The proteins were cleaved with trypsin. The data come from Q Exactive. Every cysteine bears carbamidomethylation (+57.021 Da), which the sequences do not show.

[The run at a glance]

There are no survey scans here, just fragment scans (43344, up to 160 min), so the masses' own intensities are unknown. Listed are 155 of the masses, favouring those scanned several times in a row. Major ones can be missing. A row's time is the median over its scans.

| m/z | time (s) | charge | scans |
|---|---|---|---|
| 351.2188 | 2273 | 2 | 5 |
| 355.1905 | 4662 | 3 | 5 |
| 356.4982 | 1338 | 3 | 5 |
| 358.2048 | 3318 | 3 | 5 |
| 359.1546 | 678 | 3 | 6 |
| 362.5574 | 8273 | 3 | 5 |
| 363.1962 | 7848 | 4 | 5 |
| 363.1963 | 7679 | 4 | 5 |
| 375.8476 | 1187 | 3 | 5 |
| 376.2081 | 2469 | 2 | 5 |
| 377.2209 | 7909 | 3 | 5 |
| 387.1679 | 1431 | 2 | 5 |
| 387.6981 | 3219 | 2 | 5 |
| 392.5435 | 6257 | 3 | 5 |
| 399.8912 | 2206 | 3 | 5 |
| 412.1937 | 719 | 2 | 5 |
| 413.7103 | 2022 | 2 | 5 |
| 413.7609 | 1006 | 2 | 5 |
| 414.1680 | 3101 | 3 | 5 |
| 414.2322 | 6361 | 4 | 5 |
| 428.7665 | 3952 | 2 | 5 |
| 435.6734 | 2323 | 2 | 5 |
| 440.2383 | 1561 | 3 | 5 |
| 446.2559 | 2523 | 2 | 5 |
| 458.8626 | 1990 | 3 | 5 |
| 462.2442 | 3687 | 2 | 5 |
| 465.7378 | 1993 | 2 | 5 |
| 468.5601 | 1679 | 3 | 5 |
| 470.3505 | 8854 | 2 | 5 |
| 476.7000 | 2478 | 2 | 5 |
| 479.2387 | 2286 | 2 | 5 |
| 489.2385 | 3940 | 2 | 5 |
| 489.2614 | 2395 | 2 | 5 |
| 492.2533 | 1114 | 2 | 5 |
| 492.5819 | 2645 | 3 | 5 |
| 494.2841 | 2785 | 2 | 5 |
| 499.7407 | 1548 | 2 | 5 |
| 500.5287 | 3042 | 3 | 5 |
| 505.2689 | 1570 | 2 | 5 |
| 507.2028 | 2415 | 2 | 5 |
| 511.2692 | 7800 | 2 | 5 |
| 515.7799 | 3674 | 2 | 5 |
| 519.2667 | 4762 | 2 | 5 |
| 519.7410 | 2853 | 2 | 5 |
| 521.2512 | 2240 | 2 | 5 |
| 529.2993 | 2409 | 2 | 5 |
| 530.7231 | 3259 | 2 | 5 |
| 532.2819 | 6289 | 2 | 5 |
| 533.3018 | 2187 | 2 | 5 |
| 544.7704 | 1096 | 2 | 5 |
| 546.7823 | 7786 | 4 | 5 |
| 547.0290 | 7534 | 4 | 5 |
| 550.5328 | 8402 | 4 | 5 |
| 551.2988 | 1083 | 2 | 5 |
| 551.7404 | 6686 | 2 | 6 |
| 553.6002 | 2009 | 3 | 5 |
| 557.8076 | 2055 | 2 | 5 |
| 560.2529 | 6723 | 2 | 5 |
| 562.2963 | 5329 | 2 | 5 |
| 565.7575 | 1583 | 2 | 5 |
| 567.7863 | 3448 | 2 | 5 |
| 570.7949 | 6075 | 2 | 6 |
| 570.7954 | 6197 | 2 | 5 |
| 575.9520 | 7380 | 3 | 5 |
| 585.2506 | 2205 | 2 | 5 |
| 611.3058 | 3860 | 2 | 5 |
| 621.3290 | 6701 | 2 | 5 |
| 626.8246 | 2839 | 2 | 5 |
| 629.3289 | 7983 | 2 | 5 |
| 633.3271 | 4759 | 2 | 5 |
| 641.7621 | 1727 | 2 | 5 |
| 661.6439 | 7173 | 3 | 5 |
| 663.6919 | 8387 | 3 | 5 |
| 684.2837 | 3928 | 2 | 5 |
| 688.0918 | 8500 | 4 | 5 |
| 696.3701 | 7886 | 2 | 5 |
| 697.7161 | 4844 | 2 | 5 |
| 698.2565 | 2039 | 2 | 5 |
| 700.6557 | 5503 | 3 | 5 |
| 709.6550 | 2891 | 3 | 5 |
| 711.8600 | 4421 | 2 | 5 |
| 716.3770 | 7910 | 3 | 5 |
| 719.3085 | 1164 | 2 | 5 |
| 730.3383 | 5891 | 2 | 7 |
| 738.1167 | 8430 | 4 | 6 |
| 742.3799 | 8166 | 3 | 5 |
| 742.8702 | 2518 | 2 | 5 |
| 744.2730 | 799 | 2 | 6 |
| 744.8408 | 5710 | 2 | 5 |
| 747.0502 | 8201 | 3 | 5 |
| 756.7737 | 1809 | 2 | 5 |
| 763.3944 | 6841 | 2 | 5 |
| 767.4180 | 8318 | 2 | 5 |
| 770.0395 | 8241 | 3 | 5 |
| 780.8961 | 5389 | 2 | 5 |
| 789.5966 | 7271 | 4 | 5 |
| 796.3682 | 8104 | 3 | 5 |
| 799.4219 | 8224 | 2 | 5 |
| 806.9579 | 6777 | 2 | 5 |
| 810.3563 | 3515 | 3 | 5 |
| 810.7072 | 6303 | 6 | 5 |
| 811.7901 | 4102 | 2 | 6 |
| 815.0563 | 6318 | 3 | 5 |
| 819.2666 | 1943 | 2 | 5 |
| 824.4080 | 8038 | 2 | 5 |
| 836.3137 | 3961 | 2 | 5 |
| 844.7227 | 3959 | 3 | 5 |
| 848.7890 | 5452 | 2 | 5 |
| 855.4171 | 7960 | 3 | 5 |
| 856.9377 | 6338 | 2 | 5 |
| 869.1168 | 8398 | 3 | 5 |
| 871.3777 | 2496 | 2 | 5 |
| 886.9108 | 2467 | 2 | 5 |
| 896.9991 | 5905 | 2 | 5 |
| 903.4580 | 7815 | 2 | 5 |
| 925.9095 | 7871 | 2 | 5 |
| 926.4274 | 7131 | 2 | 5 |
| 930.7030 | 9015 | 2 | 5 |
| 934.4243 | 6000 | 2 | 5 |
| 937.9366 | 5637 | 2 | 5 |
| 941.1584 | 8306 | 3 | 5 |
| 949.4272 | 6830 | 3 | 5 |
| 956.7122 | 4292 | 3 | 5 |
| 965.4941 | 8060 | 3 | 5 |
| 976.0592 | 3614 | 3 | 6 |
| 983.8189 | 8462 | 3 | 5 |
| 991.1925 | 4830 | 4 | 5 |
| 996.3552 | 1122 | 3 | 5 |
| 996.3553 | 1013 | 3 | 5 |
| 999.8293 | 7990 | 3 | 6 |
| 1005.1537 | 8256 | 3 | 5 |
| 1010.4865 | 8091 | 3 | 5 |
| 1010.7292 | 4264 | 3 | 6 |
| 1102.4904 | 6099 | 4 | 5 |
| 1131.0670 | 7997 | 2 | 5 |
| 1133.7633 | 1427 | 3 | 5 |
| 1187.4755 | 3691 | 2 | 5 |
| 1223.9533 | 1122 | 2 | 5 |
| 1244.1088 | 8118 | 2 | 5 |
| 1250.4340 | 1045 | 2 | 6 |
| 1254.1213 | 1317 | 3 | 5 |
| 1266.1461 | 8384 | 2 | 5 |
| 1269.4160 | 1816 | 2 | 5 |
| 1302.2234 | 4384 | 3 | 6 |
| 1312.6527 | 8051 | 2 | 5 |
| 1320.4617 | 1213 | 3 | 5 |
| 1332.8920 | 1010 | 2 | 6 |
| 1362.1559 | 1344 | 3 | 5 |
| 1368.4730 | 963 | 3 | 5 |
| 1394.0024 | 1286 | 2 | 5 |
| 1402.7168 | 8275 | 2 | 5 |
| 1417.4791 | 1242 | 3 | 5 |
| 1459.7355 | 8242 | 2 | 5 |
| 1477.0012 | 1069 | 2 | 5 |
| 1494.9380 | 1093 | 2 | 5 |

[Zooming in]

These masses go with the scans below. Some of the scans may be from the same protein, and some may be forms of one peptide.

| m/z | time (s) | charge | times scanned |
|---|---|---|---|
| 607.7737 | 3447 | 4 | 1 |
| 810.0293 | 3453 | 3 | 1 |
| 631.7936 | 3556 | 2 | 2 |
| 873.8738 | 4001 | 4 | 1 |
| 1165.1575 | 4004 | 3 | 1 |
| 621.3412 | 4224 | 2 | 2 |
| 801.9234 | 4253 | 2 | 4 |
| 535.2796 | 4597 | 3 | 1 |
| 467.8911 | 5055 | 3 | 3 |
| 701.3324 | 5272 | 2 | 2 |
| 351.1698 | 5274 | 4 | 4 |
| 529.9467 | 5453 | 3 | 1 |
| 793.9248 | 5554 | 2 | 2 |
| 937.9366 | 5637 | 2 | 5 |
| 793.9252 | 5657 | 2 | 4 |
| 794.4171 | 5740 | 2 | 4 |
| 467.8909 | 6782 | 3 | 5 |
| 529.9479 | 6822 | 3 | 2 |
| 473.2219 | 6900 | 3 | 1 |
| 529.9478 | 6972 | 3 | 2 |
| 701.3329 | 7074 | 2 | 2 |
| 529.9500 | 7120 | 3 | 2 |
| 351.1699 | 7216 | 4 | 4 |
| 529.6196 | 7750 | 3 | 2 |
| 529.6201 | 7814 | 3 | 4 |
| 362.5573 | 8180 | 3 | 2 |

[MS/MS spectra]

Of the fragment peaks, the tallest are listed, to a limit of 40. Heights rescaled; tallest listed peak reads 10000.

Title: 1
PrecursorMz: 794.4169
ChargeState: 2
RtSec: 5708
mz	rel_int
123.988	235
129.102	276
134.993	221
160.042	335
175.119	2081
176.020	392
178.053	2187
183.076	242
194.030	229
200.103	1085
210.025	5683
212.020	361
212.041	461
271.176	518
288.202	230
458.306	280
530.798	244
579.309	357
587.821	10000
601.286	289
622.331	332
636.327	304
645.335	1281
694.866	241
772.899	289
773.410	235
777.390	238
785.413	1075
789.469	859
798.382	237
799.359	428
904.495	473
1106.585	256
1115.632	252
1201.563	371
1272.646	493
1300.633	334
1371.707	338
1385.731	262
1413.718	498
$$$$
Marked peaks: y1 175.119 | b2-NH3 183.076 | b2 200.103 | a3 271.176 | y2 288.202 | y4 458.306 | y9(2+) 530.798 | y10-NH3(2+) 579.309 | y10(2+) 587.821 | b11(2+) 601.286 | y11-H2O(2+) 636.327 | y11(2+) 645.335 | y12(2+) 694.866 | precursor-H2O(2+) 785.413 | y7 789.469 | b7 799.359 | y8 904.495 | b11 1201.563 | y11-NH3 1272.646 | b12 1300.633 | y12-NH3 1371.707 | b13 1413.718
Peptide matches:
  AQVN(deam)NRDMSIAVLR: fairly confident

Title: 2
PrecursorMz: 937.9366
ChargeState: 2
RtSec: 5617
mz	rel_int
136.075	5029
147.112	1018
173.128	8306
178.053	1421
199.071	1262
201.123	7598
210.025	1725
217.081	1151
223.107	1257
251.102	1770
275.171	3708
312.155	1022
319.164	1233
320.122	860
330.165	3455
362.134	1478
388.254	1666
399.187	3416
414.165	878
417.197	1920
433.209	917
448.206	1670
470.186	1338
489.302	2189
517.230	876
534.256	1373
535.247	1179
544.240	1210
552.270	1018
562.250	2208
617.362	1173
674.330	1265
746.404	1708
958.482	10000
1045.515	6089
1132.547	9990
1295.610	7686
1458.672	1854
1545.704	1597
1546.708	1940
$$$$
Marked peaks: Y immonium 136.075 | y1 147.112 | a2 173.128 | internal-ES-H2O 199.071 | b2 201.123 | internal-ES 217.081 | internal-SY-CO 223.107 | internal-SY 251.102 | y3 275.171 | b3-H2O 312.155 | b3 330.165 | y4 388.254 | b4-H2O 399.187 | internal-SYY 414.165 | b4 417.197 | internal-PDEQ 470.186 | y5 489.302 | b5-H2O 562.250 | y6 617.362 | y7 746.404 | y9 958.482 | y10 1045.515 | y11 1132.547 | y12 1295.610 | y13 1458.672 | y14 1545.704 | y14 M+1 1546.708
Peptide matches:
  SLESYYSSPDEQTIGAK: confident

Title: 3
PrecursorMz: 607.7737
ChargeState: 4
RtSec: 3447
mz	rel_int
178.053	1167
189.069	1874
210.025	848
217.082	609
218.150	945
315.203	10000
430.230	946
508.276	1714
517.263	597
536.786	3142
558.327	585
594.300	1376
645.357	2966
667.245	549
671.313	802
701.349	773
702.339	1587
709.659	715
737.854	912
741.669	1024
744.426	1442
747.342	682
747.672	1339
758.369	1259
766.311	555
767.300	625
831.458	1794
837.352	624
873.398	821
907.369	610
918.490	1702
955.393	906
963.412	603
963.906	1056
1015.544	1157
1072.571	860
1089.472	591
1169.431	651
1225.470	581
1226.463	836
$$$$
Marked peaks: b2 189.069 | internal-SE 217.082 | y2 218.150 | y3 315.203 | y4 430.230 | y10(2+) 508.276 | y11(2+) 536.786 | y5 558.327 | y12(2+) 594.300 | y6 645.357 | y20(3+) 671.313 | y14(2+) 702.339 | y15(2+) 737.854 | y7 744.426 | y22(3+) 747.342 | y22(3+) M+1 747.672 | y8 831.458 | y9 918.490 | y10 1015.544 | y11 1072.571
Peptide matches:
  GMNNGDHEVASEDGPSSVSKDPAK: confident

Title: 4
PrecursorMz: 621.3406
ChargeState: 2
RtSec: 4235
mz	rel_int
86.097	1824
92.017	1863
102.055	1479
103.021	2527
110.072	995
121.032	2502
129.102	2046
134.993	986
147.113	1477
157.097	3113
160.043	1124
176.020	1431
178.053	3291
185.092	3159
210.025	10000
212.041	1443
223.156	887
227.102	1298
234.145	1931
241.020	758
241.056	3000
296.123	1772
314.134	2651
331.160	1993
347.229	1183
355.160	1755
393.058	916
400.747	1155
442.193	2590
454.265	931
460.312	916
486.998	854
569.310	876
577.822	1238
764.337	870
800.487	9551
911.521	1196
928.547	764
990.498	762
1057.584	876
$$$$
Marked peaks: L/I immonium 86.097 | E immonium 102.055 | y1-H2O 129.102 | y1 147.113 | a2 157.097 | b2 185.092 | internal-PE 227.102 | y2 234.145 | b3-H2O 296.123 | b3 314.134 | y3 347.229 | internal-PEQ 355.160 | y8(2+) 400.747 | b4 442.193 | internal-PGSVI 454.265 | y4 460.312 | y11-NH3(2+) 569.310 | y11(2+) 577.822 | y8 800.487 | y9-NH3 911.521 | y9 928.547 | y10 1057.584
Peptide matches:
  SPEQPGSVILSK: confident

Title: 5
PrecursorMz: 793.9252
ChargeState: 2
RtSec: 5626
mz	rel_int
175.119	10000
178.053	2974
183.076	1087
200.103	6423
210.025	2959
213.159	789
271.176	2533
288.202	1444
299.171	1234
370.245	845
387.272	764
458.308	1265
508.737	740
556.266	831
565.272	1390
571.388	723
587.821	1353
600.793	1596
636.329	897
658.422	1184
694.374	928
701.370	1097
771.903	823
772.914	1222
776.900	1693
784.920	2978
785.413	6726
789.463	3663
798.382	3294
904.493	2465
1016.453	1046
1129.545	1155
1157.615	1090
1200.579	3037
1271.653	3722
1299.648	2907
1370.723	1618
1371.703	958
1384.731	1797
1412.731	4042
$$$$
Against scan 1, the neutral mass is about 0.98 Da lighter. Shared peaks include that scan's b2, y1, y2, y4, y7, y8 and y10(2+). Shifted by that mass, divided by the ion's charge: scan 1's b7 to 798.382, b11 to 1200.579, b11(2+) to 600.793, b12 to 1299.648, b13 to 1412.731.
Marked peaks: y1 175.119 | b2-NH3 183.076 | b2 200.103 | internal-VL 213.159 | a3 271.176 | y2 288.202 | b3 299.171 | y3-NH3 370.245 | y3 387.272 | y4 458.308 | b9(2+) 508.737 | b10-H2O(2+) 556.266 | b10(2+) 565.272 | y5 571.388 | y10(2+) 587.821 | b11(2+) 600.793 | y11-NH3(2+) 636.329 | y6 658.422 | y12(2+) 694.374 | precursor-H2O(2+) 784.920 | precursor-NH3(2+) 785.413 | y7 789.463 | b7 798.382 | y8 904.493 | b9 1016.453 | b10 1129.545 | y10-NH3 1157.615 | b11 1200.579 | y11-NH3 1271.653 | b12 1299.648 | y12-NH3 1370.723 | a13 1384.731 | b13 1412.731
Peptide matches:
  AQVNNRDMSIAVLR: confident

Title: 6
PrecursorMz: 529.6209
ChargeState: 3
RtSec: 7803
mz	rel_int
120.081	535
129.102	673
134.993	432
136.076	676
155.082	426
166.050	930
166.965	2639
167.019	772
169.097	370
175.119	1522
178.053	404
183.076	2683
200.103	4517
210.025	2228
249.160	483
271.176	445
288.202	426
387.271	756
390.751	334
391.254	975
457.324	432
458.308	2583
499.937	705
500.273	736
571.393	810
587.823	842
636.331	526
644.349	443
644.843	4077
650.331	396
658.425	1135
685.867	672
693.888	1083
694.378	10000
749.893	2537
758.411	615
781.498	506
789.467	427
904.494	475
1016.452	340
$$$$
Same neutral mass as scan 5, in a different charge state, but 36 min later. The peaks in common include scan 5's y3, y4, y5, y6, y7, y8, y10(2+) and y12(2+).
Marked peaks: y1 175.119 | b2-NH3 183.076 | b2 200.103 | a3 271.176 | y2 288.202 | y3 387.271 | y4 458.308 | y5 571.393 | y10(2+) 587.823 | y11-NH3(2+) 636.331 | y11(2+) 644.843 | b12(2+) 650.331 | y6 658.425 | y12-NH3(2+) 685.867 | y12(2+) 694.378 | y13-NH3(2+) 749.893 | y13(2+) 758.411 | y7 789.467 | y8 904.494 | b9 1016.452
Peptide matches:
  AQVNNRDMSIAVLR: confident

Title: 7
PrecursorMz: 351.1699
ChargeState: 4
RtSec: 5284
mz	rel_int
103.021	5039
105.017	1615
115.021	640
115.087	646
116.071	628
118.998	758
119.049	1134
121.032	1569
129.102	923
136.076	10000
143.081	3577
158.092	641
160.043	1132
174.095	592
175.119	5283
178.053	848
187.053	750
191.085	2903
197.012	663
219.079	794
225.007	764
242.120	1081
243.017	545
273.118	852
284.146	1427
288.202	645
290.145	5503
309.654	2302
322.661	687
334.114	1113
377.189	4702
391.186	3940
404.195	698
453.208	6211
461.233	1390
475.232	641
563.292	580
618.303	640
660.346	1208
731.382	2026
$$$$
Marked peaks: Y immonium 136.076 | y1-NH3 158.092 | y1 175.119 | a2 191.085 | b2 219.079 | y2-NH3 273.118 | y2 290.145 | b5(2+) 309.654 | b6(2+) 391.186 | y3 453.208 | b8(2+) 475.232 | internal-KDRY 563.292 | b5 618.303
Peptide matches:
  SMKDRYPAYDR: confident

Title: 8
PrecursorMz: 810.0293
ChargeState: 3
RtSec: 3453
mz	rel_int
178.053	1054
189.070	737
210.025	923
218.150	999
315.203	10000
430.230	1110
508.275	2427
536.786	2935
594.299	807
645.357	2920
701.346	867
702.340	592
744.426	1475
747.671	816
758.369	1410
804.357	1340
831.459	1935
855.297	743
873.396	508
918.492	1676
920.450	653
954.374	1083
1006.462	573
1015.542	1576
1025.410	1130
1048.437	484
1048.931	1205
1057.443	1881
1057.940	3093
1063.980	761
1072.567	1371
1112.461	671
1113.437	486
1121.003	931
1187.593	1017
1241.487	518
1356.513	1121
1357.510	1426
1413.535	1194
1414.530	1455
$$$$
The same neutral mass as scan 3, at another charge and at about the same time. Recurring here: that scan's y8, y9, y10, y10(2+), y11, y11(2+), y12(2+) and y14(2+).
Marked peaks: b2 189.070 | y2 218.150 | y3 315.203 | y4 430.230 | y10(2+) 508.275 | y11(2+) 536.786 | y12(2+) 594.299 | y6 645.357 | y14(2+) 702.340 | y7 744.426 | precursor-NH3(3+) 804.357 | y8 831.459 | y9 918.492 | b9 954.374 | y20(2+) 1006.462 | y10 1015.542 | b10 1025.410 | b21-H2O(2+) 1048.437 | b21-NH3(2+) 1048.931 | b21(2+) 1057.443 | b21(2+) M+1 1057.940 | y11 1072.567 | y12 1187.593 | b12 1241.487 | b13 1356.513 | b13 M+1 1357.510 | b14 1413.535 | b14 M+1 1414.530
Peptide matches:
  GMNNGDHEVASEDGPSSVSKDPAK: confident

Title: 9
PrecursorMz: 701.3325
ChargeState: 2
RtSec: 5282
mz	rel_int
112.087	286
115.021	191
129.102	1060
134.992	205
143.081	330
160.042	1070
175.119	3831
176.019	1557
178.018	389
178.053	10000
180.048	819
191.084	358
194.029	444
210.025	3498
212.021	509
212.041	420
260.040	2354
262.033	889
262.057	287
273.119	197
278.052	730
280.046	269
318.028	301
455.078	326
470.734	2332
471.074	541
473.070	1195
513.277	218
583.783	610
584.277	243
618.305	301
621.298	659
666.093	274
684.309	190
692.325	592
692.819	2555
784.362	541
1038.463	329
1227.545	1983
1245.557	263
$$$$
Marked peaks: R-NH3 immonium 112.087 | y1 175.119 | a2 191.084 | y2-NH3 273.119 | y7(2+) 470.734 | y9-NH3(2+) 583.783 | b5 618.305 | y5 621.298 | precursor-H2O(2+) 692.325 | precursor-NH3(2+) 692.819 | y6 784.362 | y8-NH3 1038.463 | b10 1227.545
Peptide matches:
  SMKDRYPAYDR: fairly confident

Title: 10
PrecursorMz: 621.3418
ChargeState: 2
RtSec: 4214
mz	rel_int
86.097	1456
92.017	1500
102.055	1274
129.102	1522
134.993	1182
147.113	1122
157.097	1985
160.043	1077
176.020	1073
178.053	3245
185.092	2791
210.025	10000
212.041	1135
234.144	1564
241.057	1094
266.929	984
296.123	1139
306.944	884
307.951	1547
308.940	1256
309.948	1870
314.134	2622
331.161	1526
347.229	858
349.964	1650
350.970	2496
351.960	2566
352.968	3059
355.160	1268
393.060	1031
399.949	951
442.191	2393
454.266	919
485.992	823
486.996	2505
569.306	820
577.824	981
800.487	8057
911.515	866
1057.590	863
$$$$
Same precursor as scan 4 and at about the same time. Recurring here: that scan's b3, b4, y1, y2, y3, y8, y10 and y11(2+).
Marked peaks: L/I immonium 86.097 | E immonium 102.055 | y1-H2O 129.102 | y1 147.113 | a2 157.097 | b2 185.092 | y2 234.144 | b3-H2O 296.123 | b3 314.134 | y3 347.229 | internal-PEQ 355.160 | b4 442.191 | internal-PGSVI 454.266 | y11-NH3(2+) 569.306 | y11(2+) 577.824 | y8 800.487 | y9-NH3 911.515 | y10 1057.590
Peptide matches:
  SPEQPGSVILSK: confident

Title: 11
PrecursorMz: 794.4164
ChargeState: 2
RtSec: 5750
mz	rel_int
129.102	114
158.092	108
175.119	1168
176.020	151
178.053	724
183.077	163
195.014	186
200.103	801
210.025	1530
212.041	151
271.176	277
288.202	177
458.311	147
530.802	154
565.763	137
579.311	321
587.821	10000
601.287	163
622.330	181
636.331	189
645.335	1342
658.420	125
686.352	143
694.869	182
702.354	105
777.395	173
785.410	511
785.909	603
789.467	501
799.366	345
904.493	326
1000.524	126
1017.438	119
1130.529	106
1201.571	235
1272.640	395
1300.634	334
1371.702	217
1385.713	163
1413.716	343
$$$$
Same precursor as scan 1. The peaks in common include scan 1's y2, y4, y7, y8, y9(2+), y10(2+), y11(2+) and y12(2+).
Marked peaks: y1-NH3 158.092 | y1 175.119 | b2-NH3 183.077 | b2 200.103 | a3 271.176 | y2 288.202 | y4 458.311 | y9(2+) 530.802 | b10(2+) 565.763 | y10-NH3(2+) 579.311 | y10(2+) 587.821 | b11(2+) 601.287 | y11-H2O(2+) 636.331 | y11(2+) 645.335 | y6 658.420 | y12-NH3(2+) 686.352 | y12(2+) 694.869 | precursor-H2O(2+) 785.410 | precursor-NH3(2+) 785.909 | y7 789.467 | b7 799.366 | y8 904.493 | b9 1017.438 | b10 1130.529 | b11 1201.571 | y11-NH3 1272.640 | b12 1300.634 | y12-NH3 1371.702 | a13 1385.713 | b13 1413.716
Peptide matches:
  AQVN(deam)NRDMSIAVLR: fairly confident

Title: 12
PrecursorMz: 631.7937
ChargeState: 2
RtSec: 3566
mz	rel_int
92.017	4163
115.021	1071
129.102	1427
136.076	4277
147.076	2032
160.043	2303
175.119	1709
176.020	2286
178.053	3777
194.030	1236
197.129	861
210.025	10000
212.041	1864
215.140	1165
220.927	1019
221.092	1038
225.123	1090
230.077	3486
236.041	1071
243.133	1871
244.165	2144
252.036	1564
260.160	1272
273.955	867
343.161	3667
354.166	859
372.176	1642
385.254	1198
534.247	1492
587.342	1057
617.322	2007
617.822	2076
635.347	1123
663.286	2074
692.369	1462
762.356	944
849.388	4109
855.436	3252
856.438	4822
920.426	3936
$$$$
Marked peaks: y1 175.119 | b2 230.077 | b3 343.161 | y4 534.247 | y5 663.286 | y6 762.356 | y7 849.388 | y8 920.426
Peptide matches:
  NDLASVEACQR: confident

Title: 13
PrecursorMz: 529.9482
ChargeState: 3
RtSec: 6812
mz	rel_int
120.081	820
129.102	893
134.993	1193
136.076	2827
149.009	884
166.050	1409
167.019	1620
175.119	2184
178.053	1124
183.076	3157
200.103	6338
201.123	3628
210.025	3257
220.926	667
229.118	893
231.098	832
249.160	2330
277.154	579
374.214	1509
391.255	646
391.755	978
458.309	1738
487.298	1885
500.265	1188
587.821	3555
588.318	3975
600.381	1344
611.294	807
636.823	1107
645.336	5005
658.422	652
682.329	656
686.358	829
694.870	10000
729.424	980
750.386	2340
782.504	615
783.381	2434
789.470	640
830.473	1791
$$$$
Same neutral mass as scan 1, at another charge, but 18 min later. The peaks in common include scan 1's b2, y1, y4, y7, y10(2+), y11(2+) and y12(2+).
Marked peaks: y1 175.119 | b2-NH3 183.076 | b2 200.103 | internal-SI 201.123 | y4 458.309 | y10(2+) 587.821 | y10(2+) M+1 588.318 | y11-NH3(2+) 636.823 | y11(2+) 645.336 | y6 658.422 | y12-NH3(2+) 686.358 | y12(2+) 694.870 | y13-NH3(2+) 750.386 | y7 789.470
Peptide matches:
  AQVN(deam)NRDMSIAVLR: fairly confident
  AQVNN(deam)RDMSIAVLR: doubtful

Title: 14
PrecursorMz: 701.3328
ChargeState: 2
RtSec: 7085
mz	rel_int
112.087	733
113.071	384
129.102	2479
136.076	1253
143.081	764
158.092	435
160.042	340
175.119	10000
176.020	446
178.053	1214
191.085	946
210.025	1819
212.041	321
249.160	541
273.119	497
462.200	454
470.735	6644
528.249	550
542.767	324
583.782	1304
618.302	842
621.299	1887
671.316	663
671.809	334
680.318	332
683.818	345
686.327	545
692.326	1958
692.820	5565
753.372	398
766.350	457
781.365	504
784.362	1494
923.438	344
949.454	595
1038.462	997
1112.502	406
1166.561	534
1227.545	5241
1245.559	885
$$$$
The same precursor as scan 9, but 30 min later. The peaks in common include scan 9's b5, b10, y1, y5, y6 and y7(2+).
Marked peaks: R-NH3 immonium 112.087 | Y immonium 136.076 | y1-NH3 158.092 | y1 175.119 | a2 191.085 | y2-NH3 273.119 | b4 462.200 | y7(2+) 470.735 | y8(2+) 528.249 | y9-NH3(2+) 583.782 | b5 618.302 | y5 621.299 | precursor-H2O(2+) 692.326 | precursor-NH3(2+) 692.820 | a6 753.372 | y6-H2O 766.350 | b6 781.365 | y6 784.362 | y7-NH3 923.438 | b8 949.454 | y8-NH3 1038.462 | y9-NH3 1166.561 | b10 1227.545
Peptide matches:
  SMKDRYPAYDR: confident

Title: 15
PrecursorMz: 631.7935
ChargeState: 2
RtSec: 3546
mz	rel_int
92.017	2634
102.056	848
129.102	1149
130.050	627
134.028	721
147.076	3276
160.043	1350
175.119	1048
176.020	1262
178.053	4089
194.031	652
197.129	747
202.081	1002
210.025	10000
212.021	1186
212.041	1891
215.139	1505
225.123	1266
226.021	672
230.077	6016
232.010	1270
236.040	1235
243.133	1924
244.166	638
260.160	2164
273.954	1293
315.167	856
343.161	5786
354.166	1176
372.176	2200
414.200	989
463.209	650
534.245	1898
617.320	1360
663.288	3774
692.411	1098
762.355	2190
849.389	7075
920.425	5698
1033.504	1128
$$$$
Same precursor as scan 12 and at about the same time. Shared peaks include that scan's b2, b3, y1, y4, y5, y6, y7 and y8.
Marked peaks: E immonium 102.056 | y1 175.119 | a2 202.081 | b2 230.077 | a3 315.167 | b3 343.161 | b4 414.200 | y3 463.209 | y4 534.245 | y5 663.288 | y6 762.355 | y7 849.389 | y8 920.425 | y9 1033.504
Peptide matches:
  NDLASVEACQR: confident

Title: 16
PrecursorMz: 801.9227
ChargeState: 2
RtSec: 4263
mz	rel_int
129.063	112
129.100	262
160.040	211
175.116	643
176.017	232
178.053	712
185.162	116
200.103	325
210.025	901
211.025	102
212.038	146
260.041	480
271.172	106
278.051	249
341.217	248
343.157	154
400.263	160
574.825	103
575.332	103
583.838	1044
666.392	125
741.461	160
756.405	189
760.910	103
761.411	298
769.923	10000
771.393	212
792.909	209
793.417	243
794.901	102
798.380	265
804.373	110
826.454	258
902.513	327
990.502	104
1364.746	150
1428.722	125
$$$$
Relative to scan 5, this peptide measures about 15.99 Da heavier. Recurring here: scan 5's b2, b7 and y1. Shifted by that mass: that scan's b13 to 1428.722.
Marked peaks: y1 175.116 | b2 200.103 | a3 271.172 | y7-CH4SO 741.461 | precursor-CH4SO(2+) 769.923 | precursor-H2O(2+) 792.909 | precursor-NH3(2+) 793.417 | b7 798.380 | b13 1428.722
Peptide matches:
  AQVNNRDM(ox)SIAVLR: tentative

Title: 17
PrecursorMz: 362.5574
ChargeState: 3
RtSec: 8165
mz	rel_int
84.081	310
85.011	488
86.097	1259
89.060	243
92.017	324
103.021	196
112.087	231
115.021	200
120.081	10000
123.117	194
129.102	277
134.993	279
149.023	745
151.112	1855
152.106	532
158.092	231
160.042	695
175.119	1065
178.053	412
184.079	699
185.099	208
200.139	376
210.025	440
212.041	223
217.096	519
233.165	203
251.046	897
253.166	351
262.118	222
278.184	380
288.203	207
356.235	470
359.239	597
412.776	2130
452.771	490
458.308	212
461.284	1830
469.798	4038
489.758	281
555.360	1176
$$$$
Marked peaks: L/I immonium 86.097 | R-NH3 immonium 112.087 | F immonium 120.081 | y1-NH3 158.092 | y1 175.119 | b2 262.118 | y5(2+) 278.184 | y2 288.203 | y6(2+) 356.235 | y3 359.239 | y7(2+) 412.776 | y4 458.308 | y8-NH3(2+) 461.284 | y8(2+) 469.798 | y5 555.360
Peptide matches:
  FNLRPVAIR: confident

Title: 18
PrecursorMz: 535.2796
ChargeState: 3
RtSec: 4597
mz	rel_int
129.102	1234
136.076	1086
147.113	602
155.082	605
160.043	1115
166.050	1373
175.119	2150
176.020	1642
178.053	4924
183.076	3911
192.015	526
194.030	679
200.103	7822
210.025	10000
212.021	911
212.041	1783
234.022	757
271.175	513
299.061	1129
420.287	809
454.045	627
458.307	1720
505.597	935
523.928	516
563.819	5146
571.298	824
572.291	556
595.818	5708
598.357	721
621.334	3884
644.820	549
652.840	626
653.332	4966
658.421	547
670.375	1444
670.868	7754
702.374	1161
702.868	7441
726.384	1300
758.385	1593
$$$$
Relative to scan 13, the neutral mass is about 15.99 Da heavier. The peaks in common include that scan's b2, y1, y4 and y6. Shifted by that mass, divided by the ion's charge: scan 13's y10(2+) to 595.818, y11(2+) to 653.332, y12(2+) to 702.868.
Marked peaks: y1 175.119 | b2-NH3 183.076 | b2 200.103 | a3 271.175 | y4 458.307 | y10-CH4SO(2+) 563.819 | y10(2+) 595.818 | y11-CH4SO(2+) 621.334 | y11-NH3(2+) 644.820 | y11(2+) 653.332 | y6 658.421 | y12-CH4SO(2+) 670.868 | y12(2+) 702.868 | y13-NH3(2+) 758.385
Peptide matches:
  AQVN(deam)NRDM(ox)SIAVLR: leaning

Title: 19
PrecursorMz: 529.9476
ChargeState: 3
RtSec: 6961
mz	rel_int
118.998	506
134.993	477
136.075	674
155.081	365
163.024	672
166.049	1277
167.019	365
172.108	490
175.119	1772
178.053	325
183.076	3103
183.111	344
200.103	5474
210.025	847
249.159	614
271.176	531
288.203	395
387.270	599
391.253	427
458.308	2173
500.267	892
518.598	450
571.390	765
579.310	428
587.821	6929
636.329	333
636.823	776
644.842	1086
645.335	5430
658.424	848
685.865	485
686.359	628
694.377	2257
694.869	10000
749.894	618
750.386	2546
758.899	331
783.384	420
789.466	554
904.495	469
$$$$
The same neutral mass as scan 1, in a different charge state, but 21 min later. Shared peaks include that scan's y1, y2, y4, y7, y8, y10(2+), y11(2+) and y12(2+).
Marked peaks: a2 172.108 | y1 175.119 | b2-NH3 183.076 | b2 200.103 | a3 271.176 | y2 288.203 | y3 387.270 | y4 458.308 | y5 571.390 | y10-NH3(2+) 579.310 | y10(2+) 587.821 | y11-H2O(2+) 636.329 | y11-NH3(2+) 636.823 | y11(2+) 645.335 | y6 658.424 | y12-H2O(2+) 685.865 | y12-NH3(2+) 686.359 | y12(2+) 694.869 | y13-H2O(2+) 749.894 | y13-NH3(2+) 750.386 | y13(2+) 758.899 | y7 789.466 | y8 904.495
Peptide matches:
  AQVN(deam)NRDMSIAVLR: confident

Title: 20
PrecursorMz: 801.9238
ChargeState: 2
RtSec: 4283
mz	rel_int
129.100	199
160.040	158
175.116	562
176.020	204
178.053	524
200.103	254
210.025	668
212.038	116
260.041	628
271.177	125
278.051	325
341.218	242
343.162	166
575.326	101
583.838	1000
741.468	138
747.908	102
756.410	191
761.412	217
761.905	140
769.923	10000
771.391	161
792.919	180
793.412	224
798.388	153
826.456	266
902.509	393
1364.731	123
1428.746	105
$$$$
Relative to scan 5, the neutral mass is about 16.00 Da heavier. Shared peaks include that scan's b2, b7 and y1. Moved by the same mass: scan 5's b13 to 1428.746.
Marked peaks: y1 175.116 | b2 200.103 | a3 271.177 | precursor-CH4SO(2+) 769.923 | precursor-H2O(2+) 792.919 | precursor-NH3(2+) 793.412 | b7 798.388 | b13-CH4SO 1364.731 | b13 1428.746
Peptide matches:
  AQVNNRDM(ox)SIAVLR: tentative

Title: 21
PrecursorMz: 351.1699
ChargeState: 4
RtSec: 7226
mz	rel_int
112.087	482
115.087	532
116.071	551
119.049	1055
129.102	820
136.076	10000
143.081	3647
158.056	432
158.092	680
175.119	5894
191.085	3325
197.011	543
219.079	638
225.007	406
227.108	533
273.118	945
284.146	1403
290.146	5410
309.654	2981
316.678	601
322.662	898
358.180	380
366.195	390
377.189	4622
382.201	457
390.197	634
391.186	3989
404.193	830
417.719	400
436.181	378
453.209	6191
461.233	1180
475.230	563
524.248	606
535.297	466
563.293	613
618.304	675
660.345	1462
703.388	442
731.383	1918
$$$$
The same precursor as scan 7, but 32 min later. Shared peaks include scan 7's b2, b5, b5(2+), b6(2+), b8(2+), y1, y2 and y3.
Marked peaks: R-NH3 immonium 112.087 | Y immonium 136.076 | y1-NH3 158.092 | y1 175.119 | a2 191.085 | b2 219.079 | y3(2+) 227.108 | y2-NH3 273.118 | y2 290.146 | b5(2+) 309.654 | b6(2+) 391.186 | y3-NH3 436.181 | y3 453.209 | b8(2+) 475.230 | y4 524.248 | internal-KDRY 563.293 | b5 618.304
Peptide matches:
  SMKDRYPAYDR: confident

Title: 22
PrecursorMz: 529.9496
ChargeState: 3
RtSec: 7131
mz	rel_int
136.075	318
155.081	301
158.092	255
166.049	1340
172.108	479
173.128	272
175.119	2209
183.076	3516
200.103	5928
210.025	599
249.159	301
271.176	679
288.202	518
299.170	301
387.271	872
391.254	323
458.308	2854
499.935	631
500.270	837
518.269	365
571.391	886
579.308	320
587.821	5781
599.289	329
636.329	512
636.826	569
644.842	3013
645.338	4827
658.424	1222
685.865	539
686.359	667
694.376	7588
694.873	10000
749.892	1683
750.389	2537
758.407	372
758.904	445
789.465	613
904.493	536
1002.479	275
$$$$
The same precursor as scan 13, but 5 min later. The peaks in common include scan 13's b2, y1, y4, y6, y7, y10(2+), y11(2+) and y12(2+).
Marked peaks: y1-NH3 158.092 | a2 172.108 | y1 175.119 | b2-NH3 183.076 | b2 200.103 | a3 271.176 | y2 288.202 | b3 299.170 | y3 387.271 | y4 458.308 | y5 571.391 | y10-NH3(2+) 579.308 | y10(2+) 587.821 | y11-H2O(2+) 636.329 | y11-NH3(2+) 636.826 | y11(2+) 645.338 | y6 658.424 | y12-H2O(2+) 685.865 | y12-NH3(2+) 686.359 | y12(2+) 694.873 | y13-H2O(2+) 749.892 | y13-NH3(2+) 750.389 | y13(2+) 758.904 | y7 789.465 | y8 904.493
Peptide matches:
  AQVN(deam)NRDMSIAVLR: tentative
  AQVNNRDMSIAVLR selected as M+1: tentative

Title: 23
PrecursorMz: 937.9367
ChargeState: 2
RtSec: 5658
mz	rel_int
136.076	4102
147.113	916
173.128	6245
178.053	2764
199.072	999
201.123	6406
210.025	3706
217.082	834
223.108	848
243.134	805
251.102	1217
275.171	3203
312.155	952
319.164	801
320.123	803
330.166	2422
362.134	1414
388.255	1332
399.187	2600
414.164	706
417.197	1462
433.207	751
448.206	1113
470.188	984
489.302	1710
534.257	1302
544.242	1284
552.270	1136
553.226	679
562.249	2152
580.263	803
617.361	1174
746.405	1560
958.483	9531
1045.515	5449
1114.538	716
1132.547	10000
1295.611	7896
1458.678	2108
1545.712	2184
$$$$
Same precursor as scan 2. Shared peaks include scan 2's y6, y7, y9, y10, y11, y12, y13 and y14.
Marked peaks: Y immonium 136.076 | y1 147.113 | a2 173.128 | internal-ES-H2O 199.072 | b2 201.123 | internal-ES 217.082 | internal-SY-CO 223.108 | internal-LE 243.134 | internal-SY 251.102 | y3 275.171 | b3-H2O 312.155 | b3 330.166 | y4 388.255 | b4-H2O 399.187 | internal-SYY 414.164 | b4 417.197 | internal-PDEQ 470.188 | y5 489.302 | a5 552.270 | b5-H2O 562.249 | b5 580.263 | y6 617.361 | y7 746.405 | y9 958.483 | y10 1045.515 | y11-H2O 1114.538 | y11 1132.547 | y12 1295.611 | y13 1458.678 | y14 1545.712
Peptide matches:
  SLESYYSSPDEQTIGAK: confident

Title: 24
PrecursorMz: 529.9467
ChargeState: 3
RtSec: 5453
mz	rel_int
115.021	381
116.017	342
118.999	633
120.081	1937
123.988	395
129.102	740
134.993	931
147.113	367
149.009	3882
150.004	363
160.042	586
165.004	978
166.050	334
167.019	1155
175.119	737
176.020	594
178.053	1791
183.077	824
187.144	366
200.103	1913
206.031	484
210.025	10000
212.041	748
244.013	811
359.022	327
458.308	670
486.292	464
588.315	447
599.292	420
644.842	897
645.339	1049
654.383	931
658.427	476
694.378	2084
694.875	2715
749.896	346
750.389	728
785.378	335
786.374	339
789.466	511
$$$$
The same neutral mass as scan 11, in a different charge state, but 5 min earlier. A modification may sit on another residue here, which would move the fragments between the two sites. The peaks in common include scan 11's b2, y1, y4, y6, y7, y11(2+) and y12(2+).
Marked peaks: y1 175.119 | b2-NH3 183.077 | b2 200.103 | y4 458.308 | y10(2+) 588.315 | y11(2+) 645.339 | y6 658.427 | y12(2+) 694.875 | y13-H2O(2+) 749.896 | y13-NH3(2+) 750.389 | y7 789.466
Peptide matches:
  AQVNN(deam)RDMSIAVLR: fairly confident

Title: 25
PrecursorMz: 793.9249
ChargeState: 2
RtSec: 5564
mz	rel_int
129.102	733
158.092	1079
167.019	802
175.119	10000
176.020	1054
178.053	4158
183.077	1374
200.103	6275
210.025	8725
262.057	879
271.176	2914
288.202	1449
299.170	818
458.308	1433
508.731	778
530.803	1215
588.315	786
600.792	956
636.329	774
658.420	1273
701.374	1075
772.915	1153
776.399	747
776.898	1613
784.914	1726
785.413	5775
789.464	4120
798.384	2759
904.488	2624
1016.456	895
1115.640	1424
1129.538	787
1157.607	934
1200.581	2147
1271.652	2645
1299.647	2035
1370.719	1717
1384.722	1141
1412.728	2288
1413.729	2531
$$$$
The same precursor as scan 5. Recurring here: scan 5's b12, b13, y1, y2, y4, y6, y7 and y8.
Marked peaks: y1-NH3 158.092 | y1 175.119 | b2-NH3 183.077 | b2 200.103 | a3 271.176 | y2 288.202 | b3 299.170 | y4 458.308 | b9(2+) 508.731 | y9(2+) 530.803 | b11(2+) 600.792 | y11-NH3(2+) 636.329 | y6 658.420 | precursor-H2O(2+) 784.914 | precursor-NH3(2+) 785.413 | y7 789.464 | b7 798.384 | y8 904.488 | b9 1016.456 | b10 1129.538 | y10-NH3 1157.607 | b11 1200.581 | y11-NH3 1271.652 | b12 1299.647 | y12-NH3 1370.719 | b13 1412.728 | b13 M+1 1413.729
Peptide matches:
  AQVNNRDMSIAVLR: confident

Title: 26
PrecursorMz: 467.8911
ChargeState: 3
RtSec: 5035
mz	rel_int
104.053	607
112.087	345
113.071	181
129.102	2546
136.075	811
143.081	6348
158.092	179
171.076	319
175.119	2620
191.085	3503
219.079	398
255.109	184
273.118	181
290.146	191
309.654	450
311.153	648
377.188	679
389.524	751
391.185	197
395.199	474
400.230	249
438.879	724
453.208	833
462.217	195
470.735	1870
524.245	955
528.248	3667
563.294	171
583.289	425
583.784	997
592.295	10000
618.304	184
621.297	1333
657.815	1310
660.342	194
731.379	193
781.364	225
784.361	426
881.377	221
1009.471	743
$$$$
Same neutral mass as scan 14, at another charge, but 34 min earlier. Recurring here: scan 14's b5, b6, y1, y5, y6, y7(2+) and y8(2+).
Marked peaks: M immonium 104.053 | R-NH3 immonium 112.087 | Y immonium 136.075 | y1-NH3 158.092 | y1 175.119 | a2 191.085 | b2 219.079 | y2-NH3 273.118 | y2 290.146 | b5(2+) 309.654 | y5(2+) 311.153 | b6(2+) 391.185 | y9(3+) 395.199 | internal-KDR 400.230 | y10(3+) 438.879 | y3 453.208 | precursor-NH3(3+) 462.217 | y7(2+) 470.735 | y4 524.245 | y8(2+) 528.248 | internal-KDRY 563.294 | y9-H2O(2+) 583.289 | y9-NH3(2+) 583.784 | y9(2+) 592.295 | b5 618.304 | y5 621.297 | y10(2+) 657.815 | b6 781.364 | y6 784.361
Peptide matches:
  SMKDRYPAYDR: confident

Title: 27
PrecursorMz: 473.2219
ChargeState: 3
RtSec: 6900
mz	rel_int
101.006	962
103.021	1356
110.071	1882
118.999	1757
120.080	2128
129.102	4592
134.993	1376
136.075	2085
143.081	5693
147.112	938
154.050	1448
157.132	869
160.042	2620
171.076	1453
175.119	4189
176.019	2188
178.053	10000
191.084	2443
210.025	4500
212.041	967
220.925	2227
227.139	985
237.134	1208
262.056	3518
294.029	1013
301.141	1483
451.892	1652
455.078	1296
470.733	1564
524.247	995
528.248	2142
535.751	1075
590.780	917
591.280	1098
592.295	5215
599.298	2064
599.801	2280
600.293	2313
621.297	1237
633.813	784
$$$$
Compared with scan 26, the neutral mass is about 15.99 Da heavier. Recurring here: that scan's y1, y4, y5, y7(2+), y8(2+) and y9(2+).
Marked peaks: Y immonium 136.075 | b2-CH4SO 171.076 | y1 175.119 | precursor-CH4SO(3+) 451.892 | y7(2+) 470.733 | y4 524.247 | y8(2+) 528.248 | y9(2+) 592.295 | y5 621.297
Peptide matches:
  SM(ox)KDRYPAYDR: confident

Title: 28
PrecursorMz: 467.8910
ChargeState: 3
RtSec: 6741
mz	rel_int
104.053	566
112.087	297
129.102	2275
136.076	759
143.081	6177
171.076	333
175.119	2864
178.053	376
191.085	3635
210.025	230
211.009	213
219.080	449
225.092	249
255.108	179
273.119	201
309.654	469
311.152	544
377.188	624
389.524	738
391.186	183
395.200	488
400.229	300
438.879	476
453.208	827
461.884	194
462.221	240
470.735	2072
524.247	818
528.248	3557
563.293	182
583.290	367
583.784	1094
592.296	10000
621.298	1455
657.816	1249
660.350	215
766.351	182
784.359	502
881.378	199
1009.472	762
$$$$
Same neutral mass as scan 14, at another charge, but 6 min earlier. Recurring here: scan 14's y1, y5, y6, y7(2+) and y8(2+).
Marked peaks: M immonium 104.053 | R-NH3 immonium 112.087 | Y immonium 136.076 | y1 175.119 | a2 191.085 | b2 219.080 | y2-NH3 273.119 | b5(2+) 309.654 | y5(2+) 311.152 | b6(2+) 391.186 | y9(3+) 395.200 | internal-KDR 400.229 | y10(3+) 438.879 | y3 453.208 | precursor-H2O(3+) 461.884 | precursor-H2O(3+) M+1 462.221 | y7(2+) 470.735 | y4 524.247 | y8(2+) 528.248 | internal-KDRY 563.293 | y9-H2O(2+) 583.290 | y9-NH3(2+) 583.784 | y9(2+) 592.296 | y5 621.298 | y10(2+) 657.816 | y6-H2O 766.351 | y6 784.359
Peptide matches:
  SMKDRYPAYDR: confident

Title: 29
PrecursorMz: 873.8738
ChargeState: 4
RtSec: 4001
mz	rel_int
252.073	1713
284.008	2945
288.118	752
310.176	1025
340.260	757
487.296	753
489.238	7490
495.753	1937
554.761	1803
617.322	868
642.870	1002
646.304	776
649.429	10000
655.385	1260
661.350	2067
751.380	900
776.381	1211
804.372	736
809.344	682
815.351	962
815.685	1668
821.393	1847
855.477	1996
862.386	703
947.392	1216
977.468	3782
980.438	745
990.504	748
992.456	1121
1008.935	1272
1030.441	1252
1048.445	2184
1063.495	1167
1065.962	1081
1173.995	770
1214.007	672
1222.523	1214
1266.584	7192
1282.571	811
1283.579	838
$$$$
Marked peaks: internal-ASE 288.118 | y13(2+) 646.304 | y7 661.350 | y8 776.381 | y24(3+) 815.351 | y24(3+) M+1 815.685 | b9 947.392 | y10 992.456 | y20(2+) 1008.935 | y30(3+) 1030.441 | b10 1048.445 | y11 1063.495 | y21(2+) 1065.962 | y23(2+) 1173.995 | y24-NH3(2+) 1214.007 | y24(2+) 1222.523
Peptide matches:
  DASEASKEETPSENGMNNGDHEVASEDGPSSVSK selected as M+1: fairly confident

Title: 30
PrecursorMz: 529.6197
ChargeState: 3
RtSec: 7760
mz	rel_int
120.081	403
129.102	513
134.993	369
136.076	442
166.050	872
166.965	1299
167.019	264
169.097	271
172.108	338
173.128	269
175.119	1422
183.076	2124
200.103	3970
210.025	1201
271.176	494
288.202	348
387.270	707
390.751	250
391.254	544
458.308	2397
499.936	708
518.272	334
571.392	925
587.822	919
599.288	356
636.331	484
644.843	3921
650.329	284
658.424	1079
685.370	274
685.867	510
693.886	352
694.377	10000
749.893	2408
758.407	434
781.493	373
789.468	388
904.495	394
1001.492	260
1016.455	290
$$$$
The same neutral mass as scan 5, in a different charge state, but 36 min later. Shared peaks include that scan's y3, y4, y5, y6, y7, y8, y10(2+) and y12(2+).
Marked peaks: a2 172.108 | y1 175.119 | b2-NH3 183.076 | b2 200.103 | a3 271.176 | y2 288.202 | y3 387.270 | y4 458.308 | y5 571.392 | y10(2+) 587.822 | y11-NH3(2+) 636.331 | y11(2+) 644.843 | b12(2+) 650.329 | y6 658.424 | y12-H2O(2+) 685.370 | y12-NH3(2+) 685.867 | y12(2+) 694.377 | y13-NH3(2+) 749.893 | y13(2+) 758.407 | y7 789.468 | y8 904.495 | b9 1016.455
Peptide matches:
  AQVNNRDMSIAVLR: confident

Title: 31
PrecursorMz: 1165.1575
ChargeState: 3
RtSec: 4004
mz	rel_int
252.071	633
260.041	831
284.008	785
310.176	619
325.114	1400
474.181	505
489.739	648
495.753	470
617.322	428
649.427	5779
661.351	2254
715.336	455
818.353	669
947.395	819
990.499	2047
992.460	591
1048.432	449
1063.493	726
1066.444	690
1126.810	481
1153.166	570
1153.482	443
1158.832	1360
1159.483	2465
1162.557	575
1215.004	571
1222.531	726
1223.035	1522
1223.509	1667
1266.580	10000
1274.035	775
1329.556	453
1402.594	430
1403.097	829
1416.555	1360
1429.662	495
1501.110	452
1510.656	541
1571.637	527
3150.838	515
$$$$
Marked peaks: b5 474.181 | y7 661.351 | b8 818.353 | b9 947.395 | y10 992.460 | y11 1063.493 | y21(2+) 1066.444 | y12 1162.557 | b27(2+) 1416.555
Peptide matches:
  DASEASKEETPSEN(deam)GMNNGDHEVASEDGPSSVSK selected as M+1: tentative
  DASEASKEETPSENGMNN(deam)GDHEVASEDGPSSVSK selected as M+1: tentative
  DASEASKEETPSENGMN(deam)NGDHEVASEDGPSSVSK selected as M+1: doubtful

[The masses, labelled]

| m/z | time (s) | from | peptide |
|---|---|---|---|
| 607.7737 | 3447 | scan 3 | GMNNGDHEVASEDGPSSVSKDPAK |
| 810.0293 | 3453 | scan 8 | GMNNGDHEVASEDGPSSVSKDPAK |
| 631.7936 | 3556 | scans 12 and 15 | NDLASVEACQR |
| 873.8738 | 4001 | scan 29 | DASEASKEETPSENGMNNGDHEVASEDGPSSVSK selected as M+1 |
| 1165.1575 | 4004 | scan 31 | DASEASKEETPSEN(deam)GMNNGDHEVASEDGPSSVSK selected as M+1 (uncertain) |
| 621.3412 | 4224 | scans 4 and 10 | SPEQPGSVILSK |
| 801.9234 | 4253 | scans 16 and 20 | AQVNNRDM(ox)SIAVLR (uncertain) |
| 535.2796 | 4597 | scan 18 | AQVN(deam)NRDM(ox)SIAVLR (uncertain) |
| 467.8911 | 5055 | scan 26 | SMKDRYPAYDR |
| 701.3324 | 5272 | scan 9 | SMKDRYPAYDR |
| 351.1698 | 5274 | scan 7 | SMKDRYPAYDR |
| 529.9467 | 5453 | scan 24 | AQVNN(deam)RDMSIAVLR |
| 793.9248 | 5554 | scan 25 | AQVNNRDMSIAVLR |
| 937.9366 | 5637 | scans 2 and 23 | SLESYYSSPDEQTIGAK |
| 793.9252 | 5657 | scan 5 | AQVNNRDMSIAVLR |
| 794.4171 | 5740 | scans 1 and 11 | AQVN(deam)NRDMSIAVLR |
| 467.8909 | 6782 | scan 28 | SMKDRYPAYDR |
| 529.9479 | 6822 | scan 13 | AQVN(deam)NRDMSIAVLR (site uncertain) |
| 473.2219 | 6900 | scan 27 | SM(ox)KDRYPAYDR |
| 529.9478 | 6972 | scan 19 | AQVN(deam)NRDMSIAVLR |
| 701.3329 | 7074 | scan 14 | SMKDRYPAYDR |
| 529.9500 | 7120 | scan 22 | AQVN(deam)NRDMSIAVLR (uncertain) |
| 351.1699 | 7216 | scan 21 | SMKDRYPAYDR |
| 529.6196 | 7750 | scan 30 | AQVNNRDMSIAVLR |
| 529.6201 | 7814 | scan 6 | AQVNNRDMSIAVLR |
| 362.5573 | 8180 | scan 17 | FNLRPVAIR |